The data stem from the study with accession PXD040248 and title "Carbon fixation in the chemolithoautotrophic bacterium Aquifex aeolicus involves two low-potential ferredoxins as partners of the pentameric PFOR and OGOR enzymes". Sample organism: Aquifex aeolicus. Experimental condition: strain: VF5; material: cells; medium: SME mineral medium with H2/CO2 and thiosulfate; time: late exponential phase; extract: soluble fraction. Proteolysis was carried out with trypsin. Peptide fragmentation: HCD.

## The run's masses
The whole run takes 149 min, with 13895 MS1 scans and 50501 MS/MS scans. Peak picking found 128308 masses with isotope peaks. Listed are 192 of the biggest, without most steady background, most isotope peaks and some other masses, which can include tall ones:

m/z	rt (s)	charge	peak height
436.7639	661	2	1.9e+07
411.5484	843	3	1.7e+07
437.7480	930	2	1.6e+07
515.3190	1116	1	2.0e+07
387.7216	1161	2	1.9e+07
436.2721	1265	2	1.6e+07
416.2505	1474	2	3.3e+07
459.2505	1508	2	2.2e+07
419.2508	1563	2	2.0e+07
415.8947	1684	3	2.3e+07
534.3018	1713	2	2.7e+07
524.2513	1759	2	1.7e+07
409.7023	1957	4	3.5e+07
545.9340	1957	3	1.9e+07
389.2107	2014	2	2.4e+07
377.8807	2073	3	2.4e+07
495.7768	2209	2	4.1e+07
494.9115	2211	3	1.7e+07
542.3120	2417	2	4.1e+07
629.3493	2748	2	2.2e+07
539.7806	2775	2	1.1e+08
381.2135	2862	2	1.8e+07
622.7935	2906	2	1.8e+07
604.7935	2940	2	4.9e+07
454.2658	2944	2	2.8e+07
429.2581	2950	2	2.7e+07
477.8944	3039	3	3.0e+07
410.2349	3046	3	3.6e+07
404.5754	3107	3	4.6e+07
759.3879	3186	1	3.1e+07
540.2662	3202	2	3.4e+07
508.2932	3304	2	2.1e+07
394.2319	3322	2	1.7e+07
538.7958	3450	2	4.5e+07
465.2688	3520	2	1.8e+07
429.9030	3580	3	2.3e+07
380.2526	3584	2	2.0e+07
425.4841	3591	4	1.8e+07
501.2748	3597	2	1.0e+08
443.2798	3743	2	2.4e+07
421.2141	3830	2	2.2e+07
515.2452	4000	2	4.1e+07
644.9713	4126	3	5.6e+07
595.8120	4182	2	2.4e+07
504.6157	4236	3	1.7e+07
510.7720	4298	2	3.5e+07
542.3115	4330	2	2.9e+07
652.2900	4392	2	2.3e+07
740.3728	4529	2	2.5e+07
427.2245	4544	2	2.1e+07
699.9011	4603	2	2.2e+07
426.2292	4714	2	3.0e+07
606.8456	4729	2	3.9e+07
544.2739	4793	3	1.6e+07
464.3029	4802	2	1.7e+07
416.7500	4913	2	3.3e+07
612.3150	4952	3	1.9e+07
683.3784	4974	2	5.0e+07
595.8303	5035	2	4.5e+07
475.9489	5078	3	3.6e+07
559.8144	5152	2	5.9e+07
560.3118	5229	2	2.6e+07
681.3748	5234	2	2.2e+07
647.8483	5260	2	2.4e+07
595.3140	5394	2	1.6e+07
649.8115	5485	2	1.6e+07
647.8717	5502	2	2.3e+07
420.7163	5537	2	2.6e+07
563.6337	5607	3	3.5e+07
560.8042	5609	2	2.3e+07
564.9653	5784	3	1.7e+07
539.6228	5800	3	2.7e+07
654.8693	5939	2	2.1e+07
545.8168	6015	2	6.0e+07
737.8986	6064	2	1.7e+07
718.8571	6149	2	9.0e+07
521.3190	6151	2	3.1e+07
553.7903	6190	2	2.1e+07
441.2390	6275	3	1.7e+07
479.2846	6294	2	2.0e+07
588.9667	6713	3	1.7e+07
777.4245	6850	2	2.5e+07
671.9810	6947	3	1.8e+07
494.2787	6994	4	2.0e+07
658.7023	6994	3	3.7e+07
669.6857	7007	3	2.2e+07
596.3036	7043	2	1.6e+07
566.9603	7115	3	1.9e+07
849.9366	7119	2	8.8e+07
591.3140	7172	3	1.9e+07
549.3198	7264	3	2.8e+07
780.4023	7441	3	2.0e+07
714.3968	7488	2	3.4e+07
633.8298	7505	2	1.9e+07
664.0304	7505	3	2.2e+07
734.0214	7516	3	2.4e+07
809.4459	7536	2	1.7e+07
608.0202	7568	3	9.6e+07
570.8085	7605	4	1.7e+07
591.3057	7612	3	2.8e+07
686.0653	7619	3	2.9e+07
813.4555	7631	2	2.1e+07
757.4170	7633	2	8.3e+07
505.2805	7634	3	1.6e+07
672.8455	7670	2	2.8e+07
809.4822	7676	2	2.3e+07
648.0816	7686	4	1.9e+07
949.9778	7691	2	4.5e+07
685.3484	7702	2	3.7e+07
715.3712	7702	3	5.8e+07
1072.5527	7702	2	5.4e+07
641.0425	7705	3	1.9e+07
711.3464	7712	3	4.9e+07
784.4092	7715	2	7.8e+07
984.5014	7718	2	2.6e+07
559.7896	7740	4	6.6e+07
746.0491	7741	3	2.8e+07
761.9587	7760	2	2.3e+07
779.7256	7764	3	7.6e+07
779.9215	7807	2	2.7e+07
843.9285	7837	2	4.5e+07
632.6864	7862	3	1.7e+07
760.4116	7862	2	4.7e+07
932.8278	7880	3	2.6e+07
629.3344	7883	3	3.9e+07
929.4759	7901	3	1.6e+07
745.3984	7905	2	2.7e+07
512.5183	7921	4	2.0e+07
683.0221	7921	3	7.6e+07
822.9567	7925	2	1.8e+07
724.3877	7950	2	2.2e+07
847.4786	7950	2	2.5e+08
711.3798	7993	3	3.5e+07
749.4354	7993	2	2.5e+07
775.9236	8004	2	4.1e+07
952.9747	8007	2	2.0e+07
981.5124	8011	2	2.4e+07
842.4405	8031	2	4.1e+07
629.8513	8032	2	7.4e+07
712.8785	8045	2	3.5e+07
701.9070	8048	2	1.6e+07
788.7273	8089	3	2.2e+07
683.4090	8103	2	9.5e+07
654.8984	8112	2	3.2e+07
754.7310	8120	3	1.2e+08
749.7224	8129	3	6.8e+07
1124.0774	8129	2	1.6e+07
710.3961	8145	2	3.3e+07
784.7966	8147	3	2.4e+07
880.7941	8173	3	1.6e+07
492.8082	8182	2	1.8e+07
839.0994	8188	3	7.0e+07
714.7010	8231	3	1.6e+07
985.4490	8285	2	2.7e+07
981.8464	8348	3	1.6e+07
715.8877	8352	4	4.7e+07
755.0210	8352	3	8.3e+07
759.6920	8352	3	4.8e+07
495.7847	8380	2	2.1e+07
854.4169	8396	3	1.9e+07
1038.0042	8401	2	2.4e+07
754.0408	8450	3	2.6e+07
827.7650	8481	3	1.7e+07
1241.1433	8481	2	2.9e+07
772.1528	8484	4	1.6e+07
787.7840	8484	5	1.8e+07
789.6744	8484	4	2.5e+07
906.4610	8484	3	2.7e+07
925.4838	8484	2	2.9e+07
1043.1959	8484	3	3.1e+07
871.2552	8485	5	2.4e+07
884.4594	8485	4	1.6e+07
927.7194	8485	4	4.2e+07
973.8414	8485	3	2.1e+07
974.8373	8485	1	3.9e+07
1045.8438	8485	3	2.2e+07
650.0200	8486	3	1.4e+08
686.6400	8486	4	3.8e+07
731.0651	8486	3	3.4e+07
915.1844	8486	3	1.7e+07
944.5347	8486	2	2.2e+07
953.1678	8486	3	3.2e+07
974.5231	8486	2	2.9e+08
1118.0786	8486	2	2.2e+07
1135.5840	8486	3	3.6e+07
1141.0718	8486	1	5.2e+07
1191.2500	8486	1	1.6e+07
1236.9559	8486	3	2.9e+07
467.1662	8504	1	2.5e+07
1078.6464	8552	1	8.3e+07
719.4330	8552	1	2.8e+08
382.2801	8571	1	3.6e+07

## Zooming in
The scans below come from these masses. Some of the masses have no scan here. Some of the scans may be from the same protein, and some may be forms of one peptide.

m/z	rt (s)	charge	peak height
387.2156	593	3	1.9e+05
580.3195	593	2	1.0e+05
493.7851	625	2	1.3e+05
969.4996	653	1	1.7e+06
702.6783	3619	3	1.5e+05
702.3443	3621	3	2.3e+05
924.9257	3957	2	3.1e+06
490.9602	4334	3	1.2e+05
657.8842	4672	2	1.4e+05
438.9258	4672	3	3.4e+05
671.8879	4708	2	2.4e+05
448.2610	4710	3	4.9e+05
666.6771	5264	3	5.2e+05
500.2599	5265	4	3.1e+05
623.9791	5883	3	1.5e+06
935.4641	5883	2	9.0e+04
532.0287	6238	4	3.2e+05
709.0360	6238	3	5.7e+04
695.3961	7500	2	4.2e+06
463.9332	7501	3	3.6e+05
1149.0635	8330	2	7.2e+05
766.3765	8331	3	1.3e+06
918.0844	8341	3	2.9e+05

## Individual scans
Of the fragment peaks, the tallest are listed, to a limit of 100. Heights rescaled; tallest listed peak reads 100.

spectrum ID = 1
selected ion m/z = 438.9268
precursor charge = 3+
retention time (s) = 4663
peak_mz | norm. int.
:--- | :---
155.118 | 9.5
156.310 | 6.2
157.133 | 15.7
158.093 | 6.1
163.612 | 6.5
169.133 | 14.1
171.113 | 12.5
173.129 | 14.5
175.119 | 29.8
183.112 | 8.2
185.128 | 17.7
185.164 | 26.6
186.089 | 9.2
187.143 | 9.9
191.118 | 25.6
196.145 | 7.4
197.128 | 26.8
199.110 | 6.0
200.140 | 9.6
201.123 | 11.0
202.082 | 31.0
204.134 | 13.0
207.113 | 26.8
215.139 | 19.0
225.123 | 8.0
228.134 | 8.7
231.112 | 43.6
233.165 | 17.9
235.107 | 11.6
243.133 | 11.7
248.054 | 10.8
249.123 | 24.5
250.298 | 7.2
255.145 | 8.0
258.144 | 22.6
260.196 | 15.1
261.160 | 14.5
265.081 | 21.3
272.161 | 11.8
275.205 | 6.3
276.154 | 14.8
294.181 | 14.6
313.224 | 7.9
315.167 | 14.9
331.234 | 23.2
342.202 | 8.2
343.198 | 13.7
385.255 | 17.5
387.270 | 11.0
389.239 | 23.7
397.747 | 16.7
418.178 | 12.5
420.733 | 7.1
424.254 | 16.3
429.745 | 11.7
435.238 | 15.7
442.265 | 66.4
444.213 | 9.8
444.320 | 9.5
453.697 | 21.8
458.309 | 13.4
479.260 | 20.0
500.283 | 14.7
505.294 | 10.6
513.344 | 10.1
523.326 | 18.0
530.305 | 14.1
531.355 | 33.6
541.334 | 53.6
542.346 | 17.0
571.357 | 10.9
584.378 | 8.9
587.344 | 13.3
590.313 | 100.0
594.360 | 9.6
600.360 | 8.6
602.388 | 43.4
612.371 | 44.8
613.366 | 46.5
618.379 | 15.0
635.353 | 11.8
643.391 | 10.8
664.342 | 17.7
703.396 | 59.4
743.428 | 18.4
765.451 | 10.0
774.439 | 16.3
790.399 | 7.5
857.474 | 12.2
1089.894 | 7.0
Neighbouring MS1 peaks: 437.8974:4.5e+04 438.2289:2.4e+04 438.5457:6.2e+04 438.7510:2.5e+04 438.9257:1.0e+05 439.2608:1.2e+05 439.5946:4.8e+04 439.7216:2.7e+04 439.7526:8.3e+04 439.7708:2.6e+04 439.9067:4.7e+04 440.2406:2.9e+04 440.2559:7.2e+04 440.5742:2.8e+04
Suggested sequence: KALEVALSNIEK - confident, 99%
Fragment annotation:
276.154,y2
389.239,y3
590.313,y5
703.396,y6
774.439,y7
200.140,b2
313.224,b3
442.265,b4
541.334,b5
612.371,b6
258.144,y2-H2O
343.198,y6-H2O++
183.112,b2-NH3
424.254,b4-H2O
523.326,b5-H2O
594.360,b6-H2O
397.747,b8-H2O++
584.378,a6
272.161,internal-ALS
315.167,internal-LSN
342.202,internal-LEV

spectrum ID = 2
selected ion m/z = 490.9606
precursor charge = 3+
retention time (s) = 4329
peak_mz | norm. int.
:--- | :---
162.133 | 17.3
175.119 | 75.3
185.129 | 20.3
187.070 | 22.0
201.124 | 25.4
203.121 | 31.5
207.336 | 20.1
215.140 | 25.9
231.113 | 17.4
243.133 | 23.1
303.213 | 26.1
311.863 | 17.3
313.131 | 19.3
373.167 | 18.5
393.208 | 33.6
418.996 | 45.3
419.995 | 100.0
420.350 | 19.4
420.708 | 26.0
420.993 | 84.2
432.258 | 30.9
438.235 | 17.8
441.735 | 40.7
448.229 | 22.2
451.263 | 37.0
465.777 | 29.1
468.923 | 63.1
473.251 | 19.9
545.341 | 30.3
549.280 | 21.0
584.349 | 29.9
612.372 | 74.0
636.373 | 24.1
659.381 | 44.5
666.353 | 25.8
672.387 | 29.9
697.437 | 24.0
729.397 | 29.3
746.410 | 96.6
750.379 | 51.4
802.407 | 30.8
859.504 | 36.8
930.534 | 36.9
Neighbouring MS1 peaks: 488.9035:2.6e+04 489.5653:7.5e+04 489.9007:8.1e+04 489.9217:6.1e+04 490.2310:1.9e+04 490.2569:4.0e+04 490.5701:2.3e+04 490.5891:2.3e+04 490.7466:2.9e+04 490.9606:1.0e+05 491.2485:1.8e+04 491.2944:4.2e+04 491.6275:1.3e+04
Relative to scan 1, this peptide measures about 156.10 Da heavier. Shared peaks include that scan's b6. Shifted by that mass: scan 1's y2 to 432.258 (y3 here), y3 to 545.341 (y4 here), y5 to 746.410 (y6 here), y6 to 859.504 (y7 here), y7 to 930.534 (y8 here).
Suggested sequence: KALEVALSNIEKR - confident, 99%
Fragment annotation:
175.119,y1
303.213,y2
432.258,y3
545.341,y4
659.381,y5
746.410,y6
859.504,y7
930.534,y8
465.777,y8++
636.373,y11++
612.372,b6
729.397,y6-NH3

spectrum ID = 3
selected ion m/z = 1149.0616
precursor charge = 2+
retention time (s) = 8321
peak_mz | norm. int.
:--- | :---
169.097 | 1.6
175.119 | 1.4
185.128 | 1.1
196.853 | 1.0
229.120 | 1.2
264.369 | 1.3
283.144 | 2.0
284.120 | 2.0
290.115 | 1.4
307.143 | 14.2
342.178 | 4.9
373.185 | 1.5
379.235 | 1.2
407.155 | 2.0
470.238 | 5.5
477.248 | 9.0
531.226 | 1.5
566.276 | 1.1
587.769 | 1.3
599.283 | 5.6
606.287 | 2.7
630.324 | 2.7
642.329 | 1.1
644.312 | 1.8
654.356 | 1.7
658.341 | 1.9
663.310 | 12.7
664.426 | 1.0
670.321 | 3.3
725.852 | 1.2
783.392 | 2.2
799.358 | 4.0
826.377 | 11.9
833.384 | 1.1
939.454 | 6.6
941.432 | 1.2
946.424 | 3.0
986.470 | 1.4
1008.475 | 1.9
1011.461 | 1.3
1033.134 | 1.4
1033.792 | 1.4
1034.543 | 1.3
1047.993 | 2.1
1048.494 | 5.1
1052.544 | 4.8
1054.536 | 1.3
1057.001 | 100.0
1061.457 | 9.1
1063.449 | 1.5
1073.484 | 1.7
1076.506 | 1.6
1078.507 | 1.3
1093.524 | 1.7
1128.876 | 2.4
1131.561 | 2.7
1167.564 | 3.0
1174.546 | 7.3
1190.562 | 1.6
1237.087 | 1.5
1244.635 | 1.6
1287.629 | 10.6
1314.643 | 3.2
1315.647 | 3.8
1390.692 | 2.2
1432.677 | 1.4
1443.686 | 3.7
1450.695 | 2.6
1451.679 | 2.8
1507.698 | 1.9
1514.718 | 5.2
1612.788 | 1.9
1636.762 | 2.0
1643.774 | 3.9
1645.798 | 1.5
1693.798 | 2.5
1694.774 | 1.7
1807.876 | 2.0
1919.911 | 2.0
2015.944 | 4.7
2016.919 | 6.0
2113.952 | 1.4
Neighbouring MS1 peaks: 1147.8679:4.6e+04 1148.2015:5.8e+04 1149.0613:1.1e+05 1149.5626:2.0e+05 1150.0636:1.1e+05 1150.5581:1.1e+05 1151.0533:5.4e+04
Suggested sequence: LAPPFQEAEFDIIYGEGIC[Carbamidomethyl]K - confident, 99%
Fragment annotation:
307.143,y2
477.248,y4
606.287,y5
663.310,y6
826.377,y7
939.454,y8
1052.544,y9
1167.564,y10
1314.643,y11
1443.686,y12
1514.718,y13
1643.774,y14
2015.944,y17
1008.475,y17++
1057.001,y18++
185.128,b2
379.235,b4
654.356,b6
783.392,b7
290.115,y2-NH3
1034.543,y9-H2O
1047.993,y18-H2O++
1048.494,y18-NH3++
169.097,internal-AP
229.120,internal-DI
342.178,internal-PPF
373.185,internal-PFQ
407.155,internal-YGEG
470.238,internal-PPFQ
599.283,internal-PPFQE
670.321,internal-PPFQEA
1315.647,y11 M+1

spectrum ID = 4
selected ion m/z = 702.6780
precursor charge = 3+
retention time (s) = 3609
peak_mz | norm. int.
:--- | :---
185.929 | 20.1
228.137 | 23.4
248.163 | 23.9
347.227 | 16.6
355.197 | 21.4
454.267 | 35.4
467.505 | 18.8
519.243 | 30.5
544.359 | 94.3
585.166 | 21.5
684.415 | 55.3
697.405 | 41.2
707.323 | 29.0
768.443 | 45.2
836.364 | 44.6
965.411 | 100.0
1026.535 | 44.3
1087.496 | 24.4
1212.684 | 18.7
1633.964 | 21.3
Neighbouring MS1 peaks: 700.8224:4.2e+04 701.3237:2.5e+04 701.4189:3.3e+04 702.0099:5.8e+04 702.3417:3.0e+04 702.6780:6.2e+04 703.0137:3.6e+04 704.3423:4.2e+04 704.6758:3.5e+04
Suggested sequence: VREAAGLAGSNIEESTGEEGK as its M+2 isotope - fairly confident, 90%
Fragment annotation:
519.243,y5
707.323,y7
836.364,y8
965.411,y9
697.405,b7
768.443,b8
1026.535,b11
228.137,internal-NI

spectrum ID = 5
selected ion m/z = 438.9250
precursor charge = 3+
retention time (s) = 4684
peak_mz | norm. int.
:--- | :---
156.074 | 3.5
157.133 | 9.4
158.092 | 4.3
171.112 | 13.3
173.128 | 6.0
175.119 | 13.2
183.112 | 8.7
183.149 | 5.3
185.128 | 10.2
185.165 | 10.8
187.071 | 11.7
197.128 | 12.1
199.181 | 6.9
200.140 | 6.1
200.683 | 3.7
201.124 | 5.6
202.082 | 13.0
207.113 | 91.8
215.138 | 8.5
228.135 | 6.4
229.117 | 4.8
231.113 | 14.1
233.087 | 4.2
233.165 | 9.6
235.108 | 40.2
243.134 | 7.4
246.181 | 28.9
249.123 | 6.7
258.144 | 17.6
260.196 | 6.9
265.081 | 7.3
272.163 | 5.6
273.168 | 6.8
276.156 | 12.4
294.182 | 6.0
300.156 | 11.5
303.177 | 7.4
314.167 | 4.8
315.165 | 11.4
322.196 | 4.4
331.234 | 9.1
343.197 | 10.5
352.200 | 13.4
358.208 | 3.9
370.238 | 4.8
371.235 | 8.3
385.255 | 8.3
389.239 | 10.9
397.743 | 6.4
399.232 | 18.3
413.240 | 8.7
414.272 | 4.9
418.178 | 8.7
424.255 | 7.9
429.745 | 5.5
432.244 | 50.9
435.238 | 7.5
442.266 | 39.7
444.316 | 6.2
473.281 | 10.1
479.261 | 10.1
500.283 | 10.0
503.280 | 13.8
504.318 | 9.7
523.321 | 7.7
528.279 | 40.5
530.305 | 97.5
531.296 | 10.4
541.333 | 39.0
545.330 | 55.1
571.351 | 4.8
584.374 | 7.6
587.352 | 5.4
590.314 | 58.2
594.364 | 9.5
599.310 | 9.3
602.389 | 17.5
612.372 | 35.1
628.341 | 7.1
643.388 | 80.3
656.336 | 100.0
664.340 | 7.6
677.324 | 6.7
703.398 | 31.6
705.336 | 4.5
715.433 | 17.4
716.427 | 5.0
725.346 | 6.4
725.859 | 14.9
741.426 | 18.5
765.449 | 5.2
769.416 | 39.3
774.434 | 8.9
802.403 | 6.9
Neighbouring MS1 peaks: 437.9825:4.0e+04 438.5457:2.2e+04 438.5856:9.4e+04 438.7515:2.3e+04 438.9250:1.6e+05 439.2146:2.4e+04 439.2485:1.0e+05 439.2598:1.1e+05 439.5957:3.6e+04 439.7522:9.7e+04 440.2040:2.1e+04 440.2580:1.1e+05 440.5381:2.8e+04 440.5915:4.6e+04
Same precursor as scan 1 and at about the same time. Recurring here: scan 1's b4, b5, b6, y2, y3, y5, y6 and y7.
Suggested sequence: KALEVALSNIEK - confident, 99%
Fragment annotation:
276.156,y2
389.239,y3
503.280,y4
590.314,y5
703.398,y6
352.200,y6++
774.434,y7
200.140,b2
442.266,b4
541.333,b5
612.372,b6
258.144,y2-H2O
343.197,y6-H2O++
183.112,b2-NH3
424.255,b4-H2O
523.321,b5-H2O
594.364,b6-H2O
397.743,b8-H2O++
414.272,a4
584.374,a6
300.156,internal-EVA
315.165,internal-LSN
413.240,internal-ALEV

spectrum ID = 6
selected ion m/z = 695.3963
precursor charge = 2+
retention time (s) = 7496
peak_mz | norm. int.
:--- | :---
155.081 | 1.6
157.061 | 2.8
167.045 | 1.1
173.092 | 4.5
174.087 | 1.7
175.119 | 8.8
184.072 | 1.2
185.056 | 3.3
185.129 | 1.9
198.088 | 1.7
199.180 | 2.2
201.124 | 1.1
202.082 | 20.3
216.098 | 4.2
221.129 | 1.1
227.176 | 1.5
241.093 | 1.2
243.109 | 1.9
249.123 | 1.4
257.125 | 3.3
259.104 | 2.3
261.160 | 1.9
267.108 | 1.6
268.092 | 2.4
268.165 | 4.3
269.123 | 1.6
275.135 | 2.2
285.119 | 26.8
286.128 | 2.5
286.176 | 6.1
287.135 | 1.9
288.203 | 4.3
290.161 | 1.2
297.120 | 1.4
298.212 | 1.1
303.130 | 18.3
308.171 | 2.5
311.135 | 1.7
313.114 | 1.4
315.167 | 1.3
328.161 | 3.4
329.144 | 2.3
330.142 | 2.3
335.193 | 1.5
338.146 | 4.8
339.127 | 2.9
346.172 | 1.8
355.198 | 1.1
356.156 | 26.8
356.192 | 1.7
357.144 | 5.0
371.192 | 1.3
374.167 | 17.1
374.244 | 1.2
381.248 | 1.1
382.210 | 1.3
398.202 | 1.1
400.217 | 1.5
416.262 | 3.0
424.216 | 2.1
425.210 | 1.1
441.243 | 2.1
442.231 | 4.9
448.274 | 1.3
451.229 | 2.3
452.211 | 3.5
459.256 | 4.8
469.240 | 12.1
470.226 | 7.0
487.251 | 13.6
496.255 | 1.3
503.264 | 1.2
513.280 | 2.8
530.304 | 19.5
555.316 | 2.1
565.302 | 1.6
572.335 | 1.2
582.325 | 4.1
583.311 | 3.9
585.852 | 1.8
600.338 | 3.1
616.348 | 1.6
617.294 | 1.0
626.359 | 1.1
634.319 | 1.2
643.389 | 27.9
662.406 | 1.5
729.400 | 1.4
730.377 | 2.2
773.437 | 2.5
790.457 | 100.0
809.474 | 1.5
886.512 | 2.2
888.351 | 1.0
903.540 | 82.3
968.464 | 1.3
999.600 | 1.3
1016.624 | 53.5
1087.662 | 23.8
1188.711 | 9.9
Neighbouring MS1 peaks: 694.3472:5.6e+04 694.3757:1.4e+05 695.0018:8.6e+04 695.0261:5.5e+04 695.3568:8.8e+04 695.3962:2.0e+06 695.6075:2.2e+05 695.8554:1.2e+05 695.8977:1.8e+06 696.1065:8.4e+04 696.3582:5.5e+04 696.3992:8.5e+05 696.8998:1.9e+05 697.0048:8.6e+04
Suggested sequence: SNTALIFINQIR - confident, 99%
Fragment annotation:
175.119,y1
288.203,y2
416.262,y3
530.304,y4
643.389,y5
790.457,y6
903.540,y7
1016.624,y8
1087.662,y9
1188.711,y10
202.082,b2
303.130,b3
374.167,b4
487.251,b5
600.338,b6
513.280,y4-NH3
626.359,y5-NH3
773.437,y6-NH3
886.512,y7-NH3
999.600,y8-NH3
585.852,y10-H2O++
184.072,b2-H2O
185.056,b2-NH3
285.119,b3-H2O
356.156,b4-H2O
357.144,b4-NH3
469.240,b5-H2O
470.226,b5-NH3
582.325,b6-H2O
583.311,b6-NH3
729.400,b7-H2O
730.377,b7-NH3
174.087,a2
275.135,a3
346.172,a4
459.256,a5
155.081,internal-TA-H2O
173.092,internal-TA
185.129,internal-AL
198.088,internal-NT-H2O
199.180,internal-LI-CO
216.098,internal-NT
227.176,internal-LI
243.109,internal-NQ
261.160,internal-IF
268.165,internal-TAL-H2O
269.123,internal-NTA-H2O
286.176,internal-TAL
287.135,internal-NTA
298.212,internal-ALI
356.192,internal-INQ
374.244,internal-LIF
400.217,internal-NTAL
503.264,internal-FINQ

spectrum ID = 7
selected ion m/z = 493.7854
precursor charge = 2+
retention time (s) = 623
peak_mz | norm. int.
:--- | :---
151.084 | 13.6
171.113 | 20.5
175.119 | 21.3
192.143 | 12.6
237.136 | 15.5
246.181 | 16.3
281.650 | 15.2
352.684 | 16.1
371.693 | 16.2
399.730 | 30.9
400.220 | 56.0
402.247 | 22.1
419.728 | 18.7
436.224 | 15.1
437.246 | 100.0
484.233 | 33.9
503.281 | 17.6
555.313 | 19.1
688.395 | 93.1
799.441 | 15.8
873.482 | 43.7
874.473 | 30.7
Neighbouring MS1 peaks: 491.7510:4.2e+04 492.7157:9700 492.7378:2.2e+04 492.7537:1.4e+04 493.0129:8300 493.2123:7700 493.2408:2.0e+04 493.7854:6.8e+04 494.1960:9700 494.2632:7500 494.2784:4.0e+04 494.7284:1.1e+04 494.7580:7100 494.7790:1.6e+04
Suggested sequence: LGQGKEQVK - fairly confident, 95%
Fragment annotation:
246.181,y2
503.281,y4
688.395,y6
873.482,y8
437.246,y8++
171.113,b2
799.441,y7-NH3
399.730,y7-H2O++
400.220,y7-NH3++

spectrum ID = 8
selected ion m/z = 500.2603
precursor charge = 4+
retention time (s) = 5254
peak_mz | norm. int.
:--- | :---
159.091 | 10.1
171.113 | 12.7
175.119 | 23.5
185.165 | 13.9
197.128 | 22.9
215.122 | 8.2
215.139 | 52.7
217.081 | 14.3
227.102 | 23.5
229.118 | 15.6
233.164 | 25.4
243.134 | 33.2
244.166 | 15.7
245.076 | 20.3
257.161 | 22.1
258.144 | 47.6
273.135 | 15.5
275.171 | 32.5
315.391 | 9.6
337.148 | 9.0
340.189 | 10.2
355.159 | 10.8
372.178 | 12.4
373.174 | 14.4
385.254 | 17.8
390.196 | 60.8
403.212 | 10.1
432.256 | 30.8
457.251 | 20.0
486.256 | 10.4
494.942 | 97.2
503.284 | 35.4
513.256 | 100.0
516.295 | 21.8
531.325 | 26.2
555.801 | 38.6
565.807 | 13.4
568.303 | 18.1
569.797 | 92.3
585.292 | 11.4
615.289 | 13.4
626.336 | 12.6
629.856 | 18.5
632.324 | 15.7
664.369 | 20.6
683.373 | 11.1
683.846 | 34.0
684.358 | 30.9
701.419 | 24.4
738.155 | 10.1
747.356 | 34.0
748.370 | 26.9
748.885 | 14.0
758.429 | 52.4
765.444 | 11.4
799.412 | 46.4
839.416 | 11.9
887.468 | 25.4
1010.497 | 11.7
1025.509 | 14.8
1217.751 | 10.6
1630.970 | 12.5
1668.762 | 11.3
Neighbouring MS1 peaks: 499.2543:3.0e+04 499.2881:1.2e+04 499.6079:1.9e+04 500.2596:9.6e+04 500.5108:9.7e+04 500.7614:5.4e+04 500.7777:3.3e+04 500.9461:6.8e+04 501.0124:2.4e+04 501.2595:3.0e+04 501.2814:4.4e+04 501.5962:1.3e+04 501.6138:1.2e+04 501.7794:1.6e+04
Suggested sequence: KYLQEHPELIDEIDQK - confident, 99%
Fragment annotation:
275.171,y2
390.196,y3
503.284,y4
632.324,y5
747.356,y6
799.412,b6
1025.509,b8
513.256,b8++
569.797,b9++
626.336,b10++
683.846,b11++
748.370,b12++
257.161,y2-H2O
258.144,y2-NH3
373.174,y3-NH3
486.256,y4-NH3
615.289,y5-NH3
340.189,internal-PEL

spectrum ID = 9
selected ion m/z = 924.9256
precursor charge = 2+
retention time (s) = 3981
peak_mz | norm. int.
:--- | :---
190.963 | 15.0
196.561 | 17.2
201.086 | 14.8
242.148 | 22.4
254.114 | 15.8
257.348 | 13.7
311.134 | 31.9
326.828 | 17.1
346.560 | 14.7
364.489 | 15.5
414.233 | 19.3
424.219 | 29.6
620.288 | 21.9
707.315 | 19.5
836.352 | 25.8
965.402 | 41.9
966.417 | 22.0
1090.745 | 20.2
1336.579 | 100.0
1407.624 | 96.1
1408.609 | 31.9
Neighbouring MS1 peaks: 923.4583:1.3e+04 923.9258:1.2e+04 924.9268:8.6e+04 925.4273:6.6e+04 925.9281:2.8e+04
Suggested sequence: EAAGLAGSNIEESTGEEGK - fairly confident, 90%
Fragment annotation:
620.288,y6
707.315,y7
836.352,y8
965.402,y9
1336.579,y13
1407.624,y14
201.086,b2
254.114,b3-H2O
311.134,b4-H2O
424.219,b5-H2O
242.148,internal-AGL

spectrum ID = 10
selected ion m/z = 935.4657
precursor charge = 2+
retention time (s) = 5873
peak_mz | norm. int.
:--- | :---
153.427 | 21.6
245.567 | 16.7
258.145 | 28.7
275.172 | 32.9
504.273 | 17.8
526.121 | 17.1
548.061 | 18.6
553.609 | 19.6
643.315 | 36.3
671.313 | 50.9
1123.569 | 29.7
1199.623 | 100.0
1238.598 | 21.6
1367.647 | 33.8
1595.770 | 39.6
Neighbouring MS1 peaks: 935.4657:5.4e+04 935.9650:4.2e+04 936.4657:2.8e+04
Suggested sequence: YLQEHPELIDEIDQK - fairly confident, 90%
Fragment annotation:
275.172,y2
1199.623,y10
671.313,b5
1123.569,b9
1238.598,b10
1367.647,b11
1595.770,b13
258.145,y2-NH3
643.315,a5

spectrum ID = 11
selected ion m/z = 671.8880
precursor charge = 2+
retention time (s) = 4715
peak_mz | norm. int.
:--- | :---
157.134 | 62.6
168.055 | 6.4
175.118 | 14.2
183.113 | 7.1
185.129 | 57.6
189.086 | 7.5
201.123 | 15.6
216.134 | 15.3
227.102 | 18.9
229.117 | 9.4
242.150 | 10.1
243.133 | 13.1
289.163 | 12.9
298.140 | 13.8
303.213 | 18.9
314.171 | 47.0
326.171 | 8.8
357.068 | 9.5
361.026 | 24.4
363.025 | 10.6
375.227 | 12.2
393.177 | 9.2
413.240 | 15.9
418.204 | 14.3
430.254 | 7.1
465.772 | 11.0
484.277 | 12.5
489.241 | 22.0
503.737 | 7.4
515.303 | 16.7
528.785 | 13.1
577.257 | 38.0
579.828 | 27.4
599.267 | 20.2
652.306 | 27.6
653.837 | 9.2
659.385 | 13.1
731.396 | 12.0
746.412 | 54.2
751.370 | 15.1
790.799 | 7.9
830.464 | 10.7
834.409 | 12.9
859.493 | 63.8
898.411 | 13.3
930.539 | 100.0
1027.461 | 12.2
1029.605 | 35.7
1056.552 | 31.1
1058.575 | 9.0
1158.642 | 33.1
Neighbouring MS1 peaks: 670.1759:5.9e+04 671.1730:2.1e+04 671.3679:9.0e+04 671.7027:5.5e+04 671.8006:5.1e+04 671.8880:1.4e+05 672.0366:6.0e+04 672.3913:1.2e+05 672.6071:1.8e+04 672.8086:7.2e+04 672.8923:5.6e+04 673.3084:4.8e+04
Against scan 2, this peptide measures about 128.10 Da lighter. Recurring here: scan 2's y1, y2, y5, y6, y7, y8 and y8++. Shifted by that mass: that scan's b6 to 484.277 (b5 here).
Suggested sequence: ALEVALSNIEKR - confident, 99%
Fragment annotation:
175.118,y1
303.213,y2
659.385,y5
746.412,y6
859.493,y7
430.254,y7++
930.539,y8
465.772,y8++
1029.605,y9
515.303,y9++
1158.642,y10
579.828,y10++
185.129,b2
314.171,b3
413.240,b4
484.277,b5
157.134,a2
183.113,internal-LS-H2O
201.123,internal-LS
229.117,internal-EV
243.133,internal-LE

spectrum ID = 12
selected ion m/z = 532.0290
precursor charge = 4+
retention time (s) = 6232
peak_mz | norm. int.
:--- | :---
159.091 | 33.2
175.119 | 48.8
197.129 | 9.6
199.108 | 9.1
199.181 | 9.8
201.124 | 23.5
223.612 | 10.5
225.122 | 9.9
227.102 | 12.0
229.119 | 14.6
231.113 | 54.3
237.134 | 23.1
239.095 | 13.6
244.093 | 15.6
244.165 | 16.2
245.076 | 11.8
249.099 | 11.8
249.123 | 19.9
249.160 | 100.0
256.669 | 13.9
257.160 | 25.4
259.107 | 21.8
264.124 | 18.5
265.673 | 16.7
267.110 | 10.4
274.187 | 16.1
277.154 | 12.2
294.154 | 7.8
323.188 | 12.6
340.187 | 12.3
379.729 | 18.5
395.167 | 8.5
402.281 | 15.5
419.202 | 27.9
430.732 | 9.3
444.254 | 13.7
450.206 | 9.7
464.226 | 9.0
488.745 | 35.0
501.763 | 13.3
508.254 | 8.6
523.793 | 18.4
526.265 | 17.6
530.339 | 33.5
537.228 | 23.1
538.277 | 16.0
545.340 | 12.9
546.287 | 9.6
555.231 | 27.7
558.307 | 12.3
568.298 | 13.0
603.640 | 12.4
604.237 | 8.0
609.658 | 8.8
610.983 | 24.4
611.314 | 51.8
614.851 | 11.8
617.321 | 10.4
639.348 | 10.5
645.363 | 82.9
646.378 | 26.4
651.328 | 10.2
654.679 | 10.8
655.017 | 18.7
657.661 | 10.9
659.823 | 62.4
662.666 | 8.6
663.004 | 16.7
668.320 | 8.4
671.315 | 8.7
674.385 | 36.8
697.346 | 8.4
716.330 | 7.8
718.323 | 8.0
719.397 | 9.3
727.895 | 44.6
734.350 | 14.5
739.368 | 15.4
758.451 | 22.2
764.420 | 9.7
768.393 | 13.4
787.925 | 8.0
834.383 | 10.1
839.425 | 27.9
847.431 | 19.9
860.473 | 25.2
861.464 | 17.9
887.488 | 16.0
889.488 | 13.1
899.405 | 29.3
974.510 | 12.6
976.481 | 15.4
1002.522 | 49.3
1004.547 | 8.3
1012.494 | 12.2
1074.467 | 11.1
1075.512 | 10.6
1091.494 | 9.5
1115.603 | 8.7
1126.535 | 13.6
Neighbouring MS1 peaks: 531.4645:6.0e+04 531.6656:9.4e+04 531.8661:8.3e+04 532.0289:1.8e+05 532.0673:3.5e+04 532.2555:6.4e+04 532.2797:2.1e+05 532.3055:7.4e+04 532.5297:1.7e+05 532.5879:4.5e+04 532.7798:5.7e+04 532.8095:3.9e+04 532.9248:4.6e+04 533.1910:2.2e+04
Suggested sequence: YLQEHPELIDEIDQKVR - confident, 99%
Fragment annotation:
175.119,y1
274.187,y2
402.281,y3
530.339,y4
265.673,y4++
645.363,y5
323.188,y5++
758.451,y6
379.729,y6++
887.488,y7
444.254,y7++
1002.522,y8
501.763,y8++
1115.603,y9
558.307,y9++
614.851,y10++
727.895,y12++
654.679,y16+++
277.154,b2
671.315,b5
257.160,y2-NH3
249.160,a2
340.187,internal-PEL
395.167,internal-QEH
508.254,internal-LQEH
568.298,internal-PELID
655.017,y16+++ M+1
Probable co-eluting peptide: VHGC[Carbamidomethyl]TLC[Carbamidomethyl]GERPALDLNWEELRK [z=5] - b2 237.134, b3 294.154, y4 545.340, b5 555.231, b6 668.320, y5 674.385, y7 974.510

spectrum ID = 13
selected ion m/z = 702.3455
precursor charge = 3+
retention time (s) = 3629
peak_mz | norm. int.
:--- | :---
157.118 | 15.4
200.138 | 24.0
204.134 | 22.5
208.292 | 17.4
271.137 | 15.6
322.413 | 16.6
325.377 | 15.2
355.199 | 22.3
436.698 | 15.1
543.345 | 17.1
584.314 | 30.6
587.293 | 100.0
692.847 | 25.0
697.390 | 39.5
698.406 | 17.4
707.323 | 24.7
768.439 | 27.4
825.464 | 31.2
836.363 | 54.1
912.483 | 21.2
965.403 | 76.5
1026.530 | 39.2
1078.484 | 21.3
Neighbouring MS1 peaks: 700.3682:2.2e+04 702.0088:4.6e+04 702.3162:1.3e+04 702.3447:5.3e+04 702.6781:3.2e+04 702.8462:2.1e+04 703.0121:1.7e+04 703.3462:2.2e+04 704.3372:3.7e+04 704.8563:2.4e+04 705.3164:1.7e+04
Suggested sequence: VREAAGLAGSNIEESTGEEGK as its M+1 isotope - confident, 99%
Fragment annotation:
204.134,y2
707.323,y7
836.363,y8
965.403,y9
1078.484,y10
584.314,b6
697.390,b7
768.439,b8
825.464,b9
912.483,b10
1026.530,b11

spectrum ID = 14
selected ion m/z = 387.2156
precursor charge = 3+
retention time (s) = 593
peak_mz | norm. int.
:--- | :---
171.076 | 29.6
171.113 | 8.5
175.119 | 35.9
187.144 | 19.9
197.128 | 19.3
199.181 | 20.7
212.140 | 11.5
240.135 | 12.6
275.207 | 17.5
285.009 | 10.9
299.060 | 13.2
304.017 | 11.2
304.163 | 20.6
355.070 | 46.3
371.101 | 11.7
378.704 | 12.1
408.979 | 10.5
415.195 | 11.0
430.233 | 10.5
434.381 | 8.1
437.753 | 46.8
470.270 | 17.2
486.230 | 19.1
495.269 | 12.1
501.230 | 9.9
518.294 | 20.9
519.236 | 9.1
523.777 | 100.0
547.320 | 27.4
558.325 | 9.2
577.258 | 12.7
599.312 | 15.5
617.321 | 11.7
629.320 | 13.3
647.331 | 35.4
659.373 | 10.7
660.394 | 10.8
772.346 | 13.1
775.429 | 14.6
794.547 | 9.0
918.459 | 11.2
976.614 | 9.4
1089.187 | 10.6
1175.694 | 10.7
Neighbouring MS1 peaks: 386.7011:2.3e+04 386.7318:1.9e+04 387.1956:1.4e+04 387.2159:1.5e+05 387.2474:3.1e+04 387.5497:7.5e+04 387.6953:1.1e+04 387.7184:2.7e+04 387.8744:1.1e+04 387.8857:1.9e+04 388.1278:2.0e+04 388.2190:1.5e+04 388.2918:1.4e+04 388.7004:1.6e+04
Suggested sequence: LGDVKEGGEKK - confident, 99%
Fragment annotation:
275.207,y2
518.294,y5
647.331,y6
775.429,y7
437.753,y8++
495.269,y9++
523.777,y10++
171.113,b2
629.320,y6-H2O

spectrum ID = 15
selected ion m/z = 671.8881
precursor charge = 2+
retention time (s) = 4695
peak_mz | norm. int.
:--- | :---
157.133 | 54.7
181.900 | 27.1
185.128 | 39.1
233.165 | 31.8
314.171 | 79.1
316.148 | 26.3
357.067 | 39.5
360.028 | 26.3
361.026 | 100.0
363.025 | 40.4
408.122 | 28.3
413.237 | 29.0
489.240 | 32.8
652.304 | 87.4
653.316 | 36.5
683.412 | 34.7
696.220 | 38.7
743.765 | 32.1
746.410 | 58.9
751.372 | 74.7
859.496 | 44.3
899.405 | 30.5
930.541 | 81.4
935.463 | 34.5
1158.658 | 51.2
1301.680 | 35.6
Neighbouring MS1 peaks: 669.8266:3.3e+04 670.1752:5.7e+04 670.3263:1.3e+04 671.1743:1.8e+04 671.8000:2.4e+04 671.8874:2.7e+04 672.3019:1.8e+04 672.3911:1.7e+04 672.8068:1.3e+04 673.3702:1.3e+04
The same precursor as scan 11 and at about the same time. The peaks in common include scan 11's b2, b3, b4, y6, y7, y8 and y10.
Suggested sequence: ALEVALSNIEKR - fairly confident, 90%
Fragment annotation:
746.410,y6
859.496,y7
930.541,y8
1158.658,y10
185.128,b2
314.171,b3
413.237,b4
157.133,a2

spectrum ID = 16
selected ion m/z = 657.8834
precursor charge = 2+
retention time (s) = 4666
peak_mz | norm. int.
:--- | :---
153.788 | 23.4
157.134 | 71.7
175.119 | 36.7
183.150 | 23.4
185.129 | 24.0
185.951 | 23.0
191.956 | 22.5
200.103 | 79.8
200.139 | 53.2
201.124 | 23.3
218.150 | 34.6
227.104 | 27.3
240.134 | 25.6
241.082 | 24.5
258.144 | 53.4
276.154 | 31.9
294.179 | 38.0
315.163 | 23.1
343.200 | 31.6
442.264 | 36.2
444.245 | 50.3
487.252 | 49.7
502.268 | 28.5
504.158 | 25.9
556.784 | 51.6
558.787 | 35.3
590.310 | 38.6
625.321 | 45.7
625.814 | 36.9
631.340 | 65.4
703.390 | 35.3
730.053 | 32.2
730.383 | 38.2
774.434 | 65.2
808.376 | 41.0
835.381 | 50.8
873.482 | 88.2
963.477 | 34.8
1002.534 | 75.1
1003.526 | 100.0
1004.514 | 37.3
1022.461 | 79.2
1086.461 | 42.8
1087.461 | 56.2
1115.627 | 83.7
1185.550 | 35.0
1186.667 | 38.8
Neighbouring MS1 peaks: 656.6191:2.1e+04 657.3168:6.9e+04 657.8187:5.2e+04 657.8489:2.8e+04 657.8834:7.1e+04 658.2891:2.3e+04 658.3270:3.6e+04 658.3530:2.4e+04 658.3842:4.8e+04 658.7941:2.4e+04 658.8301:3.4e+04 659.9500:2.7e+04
The same neutral mass as scan 5, at another charge and at about the same time. The peaks in common include that scan's b2, b4, y2, y5, y6 and y7.
Suggested sequence: KALEVALSNIEK - confident, 99%
Fragment annotation:
276.154,y2
590.310,y5
703.390,y6
774.434,y7
1002.534,y9
1115.627,y10
1186.667,y11
200.139,b2
442.264,b4
258.144,y2-H2O
343.200,y6-H2O++
315.163,internal-LSN

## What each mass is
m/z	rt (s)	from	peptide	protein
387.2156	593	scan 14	LGDVKEGGEKK	recA
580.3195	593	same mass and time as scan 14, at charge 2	LGDVKEGGEKK	recA
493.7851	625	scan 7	LGQGKEQVK	recA
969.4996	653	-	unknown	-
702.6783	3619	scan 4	VREAAGLAGSNIEESTGEEGK as its M+2 isotope	recA
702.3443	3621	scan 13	VREAAGLAGSNIEESTGEEGK as its M+1 isotope	recA
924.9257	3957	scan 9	EAAGLAGSNIEESTGEEGK	recA
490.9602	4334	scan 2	KALEVALSNIEKR	recA
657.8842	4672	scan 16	KALEVALSNIEK	recA
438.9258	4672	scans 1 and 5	KALEVALSNIEK	recA
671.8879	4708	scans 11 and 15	ALEVALSNIEKR	recA
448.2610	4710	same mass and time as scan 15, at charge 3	ALEVALSNIEKR	recA
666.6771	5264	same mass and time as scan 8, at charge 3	KYLQEHPELIDEIDQK	recA
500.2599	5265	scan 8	KYLQEHPELIDEIDQK	recA
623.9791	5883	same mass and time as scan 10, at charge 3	YLQEHPELIDEIDQK	recA
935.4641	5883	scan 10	YLQEHPELIDEIDQK	recA
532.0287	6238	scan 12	YLQEHPELIDEIDQKVR	recA
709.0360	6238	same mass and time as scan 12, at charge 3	YLQEHPELIDEIDQKVR	recA
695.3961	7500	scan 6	SNTALIFINQIR	recA
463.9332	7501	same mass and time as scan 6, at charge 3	SNTALIFINQIR	recA
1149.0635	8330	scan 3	LAPPFQEAEFDIIYGEGIC[Carbamidomethyl]K	recA
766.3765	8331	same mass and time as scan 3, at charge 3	LAPPFQEAEFDIIYGEGIC[Carbamidomethyl]K	recA
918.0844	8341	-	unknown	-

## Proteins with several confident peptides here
- Scans 1, 2, 3, 4, 5, 6, 7, 8, 9, 10, 11, 12, 13, 14, 15 and 16: 12 peptides of Protein RecA (recA, O67905). These scans cover residues 10-22, 187-198, 230-240, 253-272 and 300-345 of its 345 residues.